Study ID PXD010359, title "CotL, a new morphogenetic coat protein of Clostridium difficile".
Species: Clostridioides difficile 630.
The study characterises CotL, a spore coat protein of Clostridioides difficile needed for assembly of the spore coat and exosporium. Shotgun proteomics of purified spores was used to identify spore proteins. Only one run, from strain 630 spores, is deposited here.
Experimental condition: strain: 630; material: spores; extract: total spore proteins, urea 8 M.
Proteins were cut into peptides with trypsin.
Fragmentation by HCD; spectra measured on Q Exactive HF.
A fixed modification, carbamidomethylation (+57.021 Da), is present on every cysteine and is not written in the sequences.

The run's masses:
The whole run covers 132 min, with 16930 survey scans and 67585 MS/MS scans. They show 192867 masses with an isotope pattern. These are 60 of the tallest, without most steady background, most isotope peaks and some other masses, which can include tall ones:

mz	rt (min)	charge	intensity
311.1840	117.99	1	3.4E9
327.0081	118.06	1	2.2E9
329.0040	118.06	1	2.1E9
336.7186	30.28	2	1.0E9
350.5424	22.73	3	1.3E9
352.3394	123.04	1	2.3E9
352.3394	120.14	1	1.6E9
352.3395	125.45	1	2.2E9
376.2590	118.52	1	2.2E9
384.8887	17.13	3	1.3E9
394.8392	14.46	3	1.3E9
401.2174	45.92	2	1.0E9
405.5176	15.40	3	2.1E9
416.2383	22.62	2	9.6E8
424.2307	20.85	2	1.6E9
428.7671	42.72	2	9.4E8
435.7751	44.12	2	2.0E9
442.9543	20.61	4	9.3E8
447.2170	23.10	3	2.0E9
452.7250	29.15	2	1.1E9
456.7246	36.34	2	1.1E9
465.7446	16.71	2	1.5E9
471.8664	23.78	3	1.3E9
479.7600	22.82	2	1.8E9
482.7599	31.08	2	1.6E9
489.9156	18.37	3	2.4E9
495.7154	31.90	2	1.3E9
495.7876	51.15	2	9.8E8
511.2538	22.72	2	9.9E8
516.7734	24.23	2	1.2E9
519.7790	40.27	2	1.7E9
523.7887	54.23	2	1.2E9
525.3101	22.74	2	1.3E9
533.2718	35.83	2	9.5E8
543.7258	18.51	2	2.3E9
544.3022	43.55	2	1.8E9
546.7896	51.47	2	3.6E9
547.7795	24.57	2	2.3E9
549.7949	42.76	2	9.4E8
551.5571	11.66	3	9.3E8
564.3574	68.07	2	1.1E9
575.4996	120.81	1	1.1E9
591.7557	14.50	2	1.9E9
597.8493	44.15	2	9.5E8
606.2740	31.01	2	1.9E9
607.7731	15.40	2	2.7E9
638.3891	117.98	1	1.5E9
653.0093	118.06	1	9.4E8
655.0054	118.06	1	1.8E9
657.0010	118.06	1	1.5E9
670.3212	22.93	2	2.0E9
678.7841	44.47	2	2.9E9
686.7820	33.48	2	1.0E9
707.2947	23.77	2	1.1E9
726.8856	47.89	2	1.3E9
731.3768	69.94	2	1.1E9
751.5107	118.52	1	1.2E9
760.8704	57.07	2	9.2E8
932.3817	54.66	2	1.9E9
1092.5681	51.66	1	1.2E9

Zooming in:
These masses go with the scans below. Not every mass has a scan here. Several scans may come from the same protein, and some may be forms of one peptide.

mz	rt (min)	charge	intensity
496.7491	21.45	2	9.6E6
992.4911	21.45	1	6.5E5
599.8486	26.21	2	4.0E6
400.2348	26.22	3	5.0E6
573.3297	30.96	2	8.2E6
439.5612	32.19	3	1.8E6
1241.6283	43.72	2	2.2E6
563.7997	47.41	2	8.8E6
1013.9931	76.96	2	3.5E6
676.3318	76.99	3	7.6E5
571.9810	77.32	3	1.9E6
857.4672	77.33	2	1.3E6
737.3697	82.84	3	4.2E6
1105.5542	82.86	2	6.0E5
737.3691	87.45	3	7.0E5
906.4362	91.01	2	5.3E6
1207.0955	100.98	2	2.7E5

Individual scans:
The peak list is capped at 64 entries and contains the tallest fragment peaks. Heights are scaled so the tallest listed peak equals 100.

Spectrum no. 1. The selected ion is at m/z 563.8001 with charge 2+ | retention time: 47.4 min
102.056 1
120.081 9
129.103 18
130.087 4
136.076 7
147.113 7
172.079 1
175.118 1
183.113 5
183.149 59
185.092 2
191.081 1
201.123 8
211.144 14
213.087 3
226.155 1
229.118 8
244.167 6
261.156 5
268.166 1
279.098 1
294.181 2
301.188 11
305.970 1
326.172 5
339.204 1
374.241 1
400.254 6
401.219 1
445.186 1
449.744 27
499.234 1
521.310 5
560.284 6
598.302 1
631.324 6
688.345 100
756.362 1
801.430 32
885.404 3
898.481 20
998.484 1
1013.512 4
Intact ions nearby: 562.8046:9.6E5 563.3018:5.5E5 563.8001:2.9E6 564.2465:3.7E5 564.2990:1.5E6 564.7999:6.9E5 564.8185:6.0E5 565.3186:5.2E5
Suggested sequence: IDPIGACVGPK, 0.99
Source protein: Transcription termination/antitermination protein NusA (nusA, Q18BH2)
Fragment ions: 129.10 is y1-H2O; 130.09 is y1-NH3; 147.11 is y1; 183.15 is int PI-CO; 185.09 is int DP-CO; 201.12 is a2; 211.14 is int PI; 213.09 is int DP; 226.16 is y2-H2O; 229.12 is b2; 244.17 is y2; 268.17 is int PIG; 301.19 is y3; 326.17 is b3; 339.20 is int PIGA; 400.25 is y4; 401.22 is y8++; 449.74 is y9++; 499.23 is int PIGAC; 560.28 is y5; 598.30 is int PIGACV; 631.32 is y6; 688.35 is y7; 801.43 is y8; 898.48 is y9; 1013.51 is y10

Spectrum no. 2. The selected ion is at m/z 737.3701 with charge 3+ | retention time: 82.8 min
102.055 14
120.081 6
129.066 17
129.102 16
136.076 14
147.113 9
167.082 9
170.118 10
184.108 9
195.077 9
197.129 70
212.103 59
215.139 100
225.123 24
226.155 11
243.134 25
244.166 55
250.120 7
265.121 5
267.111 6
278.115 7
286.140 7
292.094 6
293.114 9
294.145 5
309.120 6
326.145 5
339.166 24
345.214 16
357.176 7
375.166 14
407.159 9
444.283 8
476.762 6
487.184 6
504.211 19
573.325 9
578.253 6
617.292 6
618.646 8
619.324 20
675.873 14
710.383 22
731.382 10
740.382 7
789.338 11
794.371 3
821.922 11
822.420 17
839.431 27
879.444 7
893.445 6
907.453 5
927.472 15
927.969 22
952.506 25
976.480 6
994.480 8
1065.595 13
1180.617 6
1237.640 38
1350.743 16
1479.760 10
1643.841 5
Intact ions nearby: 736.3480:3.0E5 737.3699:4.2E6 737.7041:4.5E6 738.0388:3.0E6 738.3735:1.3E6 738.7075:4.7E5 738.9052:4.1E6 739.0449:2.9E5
Suggested sequence: EINPNYELGDIIEHEVTPK, 0.99
Source protein: Transcription termination/antitermination protein NusA (nusA, Q18BH2)
Fragment ions: 102.06 is a1; 129.10 is y1-H2O; 136.08 is immonium Y; 147.11 is y1; 184.11 is int NP-CO; 212.10 is int NP; 215.14 is a2; 225.12 is b2-H2O; 226.16 is y2-H2O; 243.13 is b2; 244.17 is y2; 250.12 is int NY-CO; 265.12 is int YE-CO; 267.11 is int EH; 278.12 is int NY; 286.14 is int LGD; 293.11 is int YE; 326.15 is int NPN; 339.17 is b3-H2O; 345.21 is y3; 357.18 is b3; 375.17 is int PNY; 407.16 is int NYE; 444.28 is y4; 476.76 is y8++; 504.21 is int PNYE; 573.33 is y5; 617.29 is int PNYEL; 618.65 is y16+++; 619.32 is y11++; 675.87 is y12++; 710.38 is y6; 731.38 is y13-H2O++; 740.38 is y13++; 821.92 is y14++; 822.42 is y14++ isotope; 839.43 is y7; 927.47 is y16++; 927.97 is y16++ isotope; 952.51 is y8; 1065.60 is y9; 1180.62 is y10; 1237.64 is y11; 1350.74 is y12; 1479.76 is y13

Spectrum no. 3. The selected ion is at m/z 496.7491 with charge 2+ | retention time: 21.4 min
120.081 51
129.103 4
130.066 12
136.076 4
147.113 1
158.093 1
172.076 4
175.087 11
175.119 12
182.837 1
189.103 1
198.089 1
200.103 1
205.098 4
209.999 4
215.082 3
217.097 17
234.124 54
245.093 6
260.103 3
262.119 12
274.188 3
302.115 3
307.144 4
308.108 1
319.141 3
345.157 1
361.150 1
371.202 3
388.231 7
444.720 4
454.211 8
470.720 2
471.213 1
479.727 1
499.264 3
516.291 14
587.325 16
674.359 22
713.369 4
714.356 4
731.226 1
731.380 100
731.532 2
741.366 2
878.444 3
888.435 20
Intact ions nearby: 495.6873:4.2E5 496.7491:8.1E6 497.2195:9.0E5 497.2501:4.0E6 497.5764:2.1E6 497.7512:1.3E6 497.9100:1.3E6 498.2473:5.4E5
Suggested sequence: NFGSAQNVR, 0.99
Source protein: Transcription termination/antitermination protein NusA (nusA, Q18BH2)
Fragment ions: 120.08 is immonium F; 158.09 is y1-NH3; 175.12 is y1; 200.10 is int AQ; 205.10 is int FG; 234.12 is a2; 245.09 is b2-NH3; 262.12 is b2; 274.19 is y2; 302.12 is b3-NH3; 319.14 is b3; 371.20 is y3-NH3; 388.23 is y3; 499.26 is y4-NH3; 516.29 is y4; 587.33 is y5; 674.36 is y6; 713.37 is y7-H2O; 714.36 is y7-NH3; 731.38 is y7; 878.44 is y8

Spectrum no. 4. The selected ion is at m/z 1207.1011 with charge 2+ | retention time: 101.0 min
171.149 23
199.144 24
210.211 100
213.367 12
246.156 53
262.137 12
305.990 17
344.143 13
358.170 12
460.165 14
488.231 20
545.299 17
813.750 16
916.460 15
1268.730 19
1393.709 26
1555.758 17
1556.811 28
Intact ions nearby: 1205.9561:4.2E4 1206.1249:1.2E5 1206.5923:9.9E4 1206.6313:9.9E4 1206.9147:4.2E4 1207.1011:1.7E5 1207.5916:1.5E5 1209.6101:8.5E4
Suggested sequence: VVVDESDLYDTFLEIELADAR via the M+1 peak, 0.90
Source protein: Transcription termination/antitermination protein NusA (nusA, Q18BH2)
Fragment ions: 171.15 is a2; 199.14 is b2; 246.16 is y2; 344.14 is int VDE; 545.30 is y5; 916.46 is y8; 1555.76 is y13

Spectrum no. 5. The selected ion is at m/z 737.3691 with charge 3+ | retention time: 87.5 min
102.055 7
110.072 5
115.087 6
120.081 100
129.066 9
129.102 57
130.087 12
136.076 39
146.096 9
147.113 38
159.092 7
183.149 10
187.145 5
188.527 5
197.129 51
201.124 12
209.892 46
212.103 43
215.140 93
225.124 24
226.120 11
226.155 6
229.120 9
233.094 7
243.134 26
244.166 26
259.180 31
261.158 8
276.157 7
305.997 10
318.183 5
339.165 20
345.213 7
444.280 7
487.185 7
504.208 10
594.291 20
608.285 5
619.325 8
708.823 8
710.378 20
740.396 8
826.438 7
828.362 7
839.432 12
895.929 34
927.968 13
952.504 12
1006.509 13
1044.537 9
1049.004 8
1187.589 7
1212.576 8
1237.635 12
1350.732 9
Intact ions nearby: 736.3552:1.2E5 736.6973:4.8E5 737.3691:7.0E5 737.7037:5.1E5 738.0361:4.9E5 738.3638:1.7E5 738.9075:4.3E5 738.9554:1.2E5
The same precursor as scan 2, but 5 min later. Shared peaks include scan 2's y4, y6, y7, y8, y11, y11++, y12 and y13++.
Suggested sequence: EINPNYELGDIIEHEVTPK, 0.99
Source protein: Transcription termination/antitermination protein NusA (nusA, Q18BH2)
Fragment ions: 102.06 is a1; 110.07 is immonium H; 129.10 is y1-H2O; 130.09 is y1-NH3; 136.08 is immonium Y; 147.11 is y1; 215.14 is a2; 225.12 is b2-H2O; 226.16 is y2-H2O; 243.13 is b2; 244.17 is y2; 339.17 is b3-H2O; 345.21 is y3; 444.28 is y4; 504.21 is int PNYE; 619.33 is y11++; 710.38 is y6; 740.40 is y13++; 839.43 is y7; 952.50 is y8; 1237.64 is y11; 1350.73 is y12

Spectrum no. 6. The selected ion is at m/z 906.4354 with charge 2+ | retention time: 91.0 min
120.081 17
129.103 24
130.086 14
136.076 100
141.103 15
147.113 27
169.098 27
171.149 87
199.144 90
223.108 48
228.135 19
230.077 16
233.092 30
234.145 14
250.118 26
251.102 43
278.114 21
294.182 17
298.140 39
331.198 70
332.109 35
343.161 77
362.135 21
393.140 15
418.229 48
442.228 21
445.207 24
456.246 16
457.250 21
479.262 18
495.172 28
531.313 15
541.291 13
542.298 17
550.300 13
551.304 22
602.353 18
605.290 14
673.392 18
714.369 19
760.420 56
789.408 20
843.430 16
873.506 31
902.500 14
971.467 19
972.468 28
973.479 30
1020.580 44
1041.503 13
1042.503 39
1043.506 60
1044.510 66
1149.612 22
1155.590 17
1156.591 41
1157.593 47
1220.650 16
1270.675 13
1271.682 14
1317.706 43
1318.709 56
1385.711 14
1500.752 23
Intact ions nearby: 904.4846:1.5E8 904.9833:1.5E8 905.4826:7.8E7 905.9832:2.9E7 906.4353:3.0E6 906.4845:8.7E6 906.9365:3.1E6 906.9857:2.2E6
Suggested sequence: YSEDPAEFISAALSPSK, 0.99
Source protein: Transcription termination/antitermination protein NusA (nusA, Q18BH2)
Fragment ions: 120.08 is immonium F; 129.10 is y1-H2O; 130.09 is y1-NH3; 136.08 is immonium Y; 147.11 is y1; 223.11 is a2; 233.09 is b2-H2O; 234.15 is y2; 251.10 is b2; 298.14 is int PAE; 331.20 is y3; 332.11 is int SED; 362.14 is b3-H2O; 418.23 is y4; 445.21 is int PAEF; 495.17 is b4; 531.31 is y5; 602.35 is y6; 673.39 is y7; 760.42 is y8; 873.51 is y9; 1020.58 is y10; 1149.61 is y11; 1220.65 is y12; 1317.71 is y13; 1318.71 is y13 isotope

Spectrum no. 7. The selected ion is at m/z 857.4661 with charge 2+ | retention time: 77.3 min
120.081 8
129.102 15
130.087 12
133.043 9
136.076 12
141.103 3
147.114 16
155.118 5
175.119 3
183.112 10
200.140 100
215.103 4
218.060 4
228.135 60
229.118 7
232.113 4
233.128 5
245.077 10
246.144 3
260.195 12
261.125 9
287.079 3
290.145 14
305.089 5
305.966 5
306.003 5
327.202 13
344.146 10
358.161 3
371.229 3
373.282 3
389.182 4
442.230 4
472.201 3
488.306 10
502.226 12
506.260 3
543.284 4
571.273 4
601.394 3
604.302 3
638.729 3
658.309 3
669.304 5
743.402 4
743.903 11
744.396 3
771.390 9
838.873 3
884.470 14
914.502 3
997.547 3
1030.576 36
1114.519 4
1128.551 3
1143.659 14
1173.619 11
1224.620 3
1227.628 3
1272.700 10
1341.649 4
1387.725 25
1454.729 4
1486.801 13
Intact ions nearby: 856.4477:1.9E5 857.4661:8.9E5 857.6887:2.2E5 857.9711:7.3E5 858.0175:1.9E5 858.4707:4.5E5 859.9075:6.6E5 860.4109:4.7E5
Suggested sequence: NIVDELGDEKIDIIK, 0.99
Source protein: Transcription termination/antitermination protein NusA (nusA, Q18BH2)
Fragment ions: 129.10 is y1-H2O; 130.09 is y1-NH3; 147.11 is y1; 200.14 is a2; 215.10 is int VD; 228.14 is b2; 229.12 is int ID; 245.08 is int DE; 260.20 is y2; 327.20 is b3; 344.15 is int VDE; 358.16 is int DEL; 371.23 is int EKI; 373.28 is y3; 442.23 is b4; 488.31 is y4; 571.27 is b5; 601.39 is y5; 743.90 is y13++; 1030.58 is y9; 1143.66 is y10; 1272.70 is y11; 1341.65 is b12; 1387.73 is y12; 1454.73 is b13; 1486.80 is y13

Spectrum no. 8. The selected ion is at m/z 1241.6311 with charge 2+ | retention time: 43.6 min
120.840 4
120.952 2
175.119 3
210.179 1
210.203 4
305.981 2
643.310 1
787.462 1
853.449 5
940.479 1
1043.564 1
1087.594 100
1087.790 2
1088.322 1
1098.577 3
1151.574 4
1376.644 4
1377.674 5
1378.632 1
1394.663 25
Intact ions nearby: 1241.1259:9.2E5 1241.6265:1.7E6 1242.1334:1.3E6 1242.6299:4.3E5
Suggested sequence: not identified

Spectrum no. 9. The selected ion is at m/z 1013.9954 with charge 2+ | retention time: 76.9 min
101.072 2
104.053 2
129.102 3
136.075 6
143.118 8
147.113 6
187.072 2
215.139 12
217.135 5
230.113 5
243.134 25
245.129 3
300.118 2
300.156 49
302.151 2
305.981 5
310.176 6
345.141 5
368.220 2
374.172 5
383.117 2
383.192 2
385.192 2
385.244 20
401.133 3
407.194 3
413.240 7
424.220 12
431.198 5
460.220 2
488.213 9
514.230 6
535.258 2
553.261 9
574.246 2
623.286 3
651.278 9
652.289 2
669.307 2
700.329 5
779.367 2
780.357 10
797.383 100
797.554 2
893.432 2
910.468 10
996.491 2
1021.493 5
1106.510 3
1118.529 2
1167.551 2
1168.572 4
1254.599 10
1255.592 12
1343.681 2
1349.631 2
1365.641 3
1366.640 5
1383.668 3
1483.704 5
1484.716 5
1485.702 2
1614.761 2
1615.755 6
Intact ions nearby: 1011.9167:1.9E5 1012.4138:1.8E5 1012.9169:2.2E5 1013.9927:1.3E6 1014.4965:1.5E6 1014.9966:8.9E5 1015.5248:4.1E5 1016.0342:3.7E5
Suggested sequence: IEGIMTQSEQIPFENYK, 0.99
Source protein: Transcription termination/antitermination protein NusA (nusA, Q18BH2)
Fragment ions: 101.07 is immonium Q; 104.05 is immonium M; 129.10 is y1-H2O; 136.08 is immonium Y; 147.11 is y1; 187.07 is int EG; 215.14 is a2; 217.14 is int PF-CO; 230.11 is int TQ; 243.13 is b2; 245.13 is int PF; 300.16 is b3; 302.15 is int GIM; 310.18 is y2; 345.14 is int QSE; 374.17 is int PFE; 385.24 is a4; 407.19 is y3-NH3; 413.24 is b4; 424.22 is y3; 431.20 is int EGIM; 488.21 is int PFEN; 553.26 is y4; 651.28 is int PFENY; 700.33 is y5; 779.37 is y6-H2O; 780.36 is y6-NH3; 797.38 is y6; 910.47 is y7; 1021.49 is y8-NH3; 1254.60 is y10; 1365.64 is y11-NH3; 1483.70 is y12; 1484.72 is y12 isotope; 1614.76 is y13

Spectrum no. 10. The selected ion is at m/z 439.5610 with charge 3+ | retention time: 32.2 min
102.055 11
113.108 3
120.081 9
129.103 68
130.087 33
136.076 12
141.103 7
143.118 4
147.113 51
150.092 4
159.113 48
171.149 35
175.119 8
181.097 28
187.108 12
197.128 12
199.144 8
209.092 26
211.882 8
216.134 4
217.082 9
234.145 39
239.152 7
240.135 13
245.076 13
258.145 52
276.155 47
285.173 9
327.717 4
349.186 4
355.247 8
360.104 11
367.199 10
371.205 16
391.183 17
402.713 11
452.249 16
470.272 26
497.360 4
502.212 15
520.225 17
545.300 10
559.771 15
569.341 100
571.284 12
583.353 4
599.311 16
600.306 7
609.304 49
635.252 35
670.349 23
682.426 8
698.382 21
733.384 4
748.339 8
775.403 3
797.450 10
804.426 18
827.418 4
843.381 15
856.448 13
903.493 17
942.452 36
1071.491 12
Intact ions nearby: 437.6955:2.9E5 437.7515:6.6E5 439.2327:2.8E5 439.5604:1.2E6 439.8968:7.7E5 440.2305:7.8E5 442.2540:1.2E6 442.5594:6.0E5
Suggested sequence: VVRVDIDEDEK, 0.99
Source protein: Transcription termination/antitermination protein NusA (nusA, Q18BH2)
Fragment ions: 102.06 is immonium E; 129.10 is y1-H2O; 130.09 is y1-NH3; 147.11 is y1; 171.15 is a2; 199.14 is b2; 217.08 is int DE-CO; 245.08 is int DE; 258.15 is y2-H2O; 276.16 is y2; 285.17 is b5++; 355.25 is b3; 360.10 is int DED; 371.21 is int RVD; 391.18 is y3; 470.27 is int VRVD; 502.21 is y4-H2O; 520.23 is y4; 559.77 is y9++; 569.34 is b5; 609.30 is y10++; 635.25 is y5; 682.43 is b6; 748.34 is y6; 797.45 is b7

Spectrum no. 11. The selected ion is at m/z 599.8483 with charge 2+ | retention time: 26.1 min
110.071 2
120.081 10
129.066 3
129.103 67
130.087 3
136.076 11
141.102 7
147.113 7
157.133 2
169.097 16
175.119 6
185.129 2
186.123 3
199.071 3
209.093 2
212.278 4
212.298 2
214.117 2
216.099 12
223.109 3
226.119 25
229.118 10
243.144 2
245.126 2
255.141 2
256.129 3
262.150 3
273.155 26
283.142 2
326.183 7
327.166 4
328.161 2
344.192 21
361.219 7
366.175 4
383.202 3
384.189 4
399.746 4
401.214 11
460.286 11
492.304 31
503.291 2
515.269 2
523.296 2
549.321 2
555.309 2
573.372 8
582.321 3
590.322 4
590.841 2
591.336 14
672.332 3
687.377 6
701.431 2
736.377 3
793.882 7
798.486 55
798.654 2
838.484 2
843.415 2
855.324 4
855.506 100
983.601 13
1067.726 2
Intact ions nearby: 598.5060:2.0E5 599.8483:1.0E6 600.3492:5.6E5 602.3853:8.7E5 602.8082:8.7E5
Suggested sequence: TNKGPQIVVSR, 0.99
Source protein: Transcription termination/antitermination protein NusA (nusA, Q18BH2)
Fragment ions: 175.12 is y1; 186.12 is int KG; 199.07 is b2-NH3; 216.10 is b2; 226.12 is int PQ; 243.14 is int NK; 245.13 is y2-NH3; 262.15 is y2; 283.14 is int GPQ; 326.18 is b3-H2O; 327.17 is b3-NH3; 344.19 is b3; 361.22 is y3; 383.20 is b4-H2O; 384.19 is b4-NH3; 399.75 is y7++; 401.21 is b4; 460.29 is y4; 492.30 is y9++; 549.32 is y10++; 573.37 is y5; 590.84 is precursor-H2O++; 591.34 is precursor-NH3++; 701.43 is y6; 798.49 is y7; 838.48 is b8; 855.51 is y8; 983.60 is y9

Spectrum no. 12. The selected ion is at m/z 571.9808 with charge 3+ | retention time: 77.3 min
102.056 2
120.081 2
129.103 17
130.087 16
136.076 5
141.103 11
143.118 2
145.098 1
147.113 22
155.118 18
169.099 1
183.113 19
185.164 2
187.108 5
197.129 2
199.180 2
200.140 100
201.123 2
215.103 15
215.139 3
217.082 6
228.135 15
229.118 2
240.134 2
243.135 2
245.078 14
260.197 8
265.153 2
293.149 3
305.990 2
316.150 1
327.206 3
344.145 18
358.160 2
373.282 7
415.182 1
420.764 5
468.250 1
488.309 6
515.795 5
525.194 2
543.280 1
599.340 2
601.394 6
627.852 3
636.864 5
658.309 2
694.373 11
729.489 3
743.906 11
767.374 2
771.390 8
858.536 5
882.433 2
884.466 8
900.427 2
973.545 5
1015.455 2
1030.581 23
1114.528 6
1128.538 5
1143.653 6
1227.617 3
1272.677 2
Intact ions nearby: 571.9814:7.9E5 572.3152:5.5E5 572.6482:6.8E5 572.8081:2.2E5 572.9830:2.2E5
The same neutral mass as scan 7, in a different charge state and at about the same time. The peaks in common include that scan's y1, y2, y3, y4, y5, y9, y10 and y13++.
Suggested sequence: NIVDELGDEKIDIIK, 0.99
Source protein: Transcription termination/antitermination protein NusA (nusA, Q18BH2)
Fragment ions: 102.06 is immonium E; 129.10 is y1-H2O; 130.09 is y1-NH3; 147.11 is y1; 187.11 is int VD-CO; 200.14 is a2; 201.12 is int ID-CO; 215.10 is int VD; 215.14 is int EL-CO; 217.08 is int DE-CO; 228.14 is b2; 229.12 is int ID; 243.14 is int EL; 245.08 is int DE; 260.20 is y2; 327.21 is b3; 344.15 is int VDE; 358.16 is int DEL; 373.28 is y3; 415.18 is int DELG; 420.76 is y7-H2O++; 488.31 is y4; 515.80 is y9++; 601.39 is y5; 627.85 is y11-H2O++; 636.86 is y11++; 694.37 is y12++; 729.49 is y6; 743.91 is y13++; 858.54 is y7; 1030.58 is y9; 1143.65 is y10

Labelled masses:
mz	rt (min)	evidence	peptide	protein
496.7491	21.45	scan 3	NFGSAQNVR	nusA
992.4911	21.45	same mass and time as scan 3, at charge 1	NFGSAQNVR	nusA
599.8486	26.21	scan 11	TNKGPQIVVSR	nusA
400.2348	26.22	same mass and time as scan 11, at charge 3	TNKGPQIVVSR	nusA
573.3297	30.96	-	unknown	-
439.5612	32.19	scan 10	VVRVDIDEDEK	nusA
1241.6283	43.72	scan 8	unknown	-
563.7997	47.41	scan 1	IDPIGACVGPK	nusA
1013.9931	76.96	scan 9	IEGIMTQSEQIPFENYK	nusA
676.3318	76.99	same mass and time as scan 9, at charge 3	IEGIMTQSEQIPFENYK	nusA
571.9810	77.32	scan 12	NIVDELGDEKIDIIK	nusA
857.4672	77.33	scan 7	NIVDELGDEKIDIIK	nusA
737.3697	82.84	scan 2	EINPNYELGDIIEHEVTPK	nusA
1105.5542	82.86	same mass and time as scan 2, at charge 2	EINPNYELGDIIEHEVTPK	nusA
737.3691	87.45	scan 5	EINPNYELGDIIEHEVTPK	nusA
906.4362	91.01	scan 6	YSEDPAEFISAALSPSK	nusA
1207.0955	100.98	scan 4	VVVDESDLYDTFLEIELADAR via the M+1 peak	nusA

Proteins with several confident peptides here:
- Scans 1, 2, 3, 4, 5, 6, 7, 9, 10, 11 and 12: 9 peptides of Transcription termination/antitermination protein NusA (nusA, Q18BH2). These scans cover residues 38-46, 63-102, 159-175, 190-200, 246-256 and 262-304 of its 384 residues.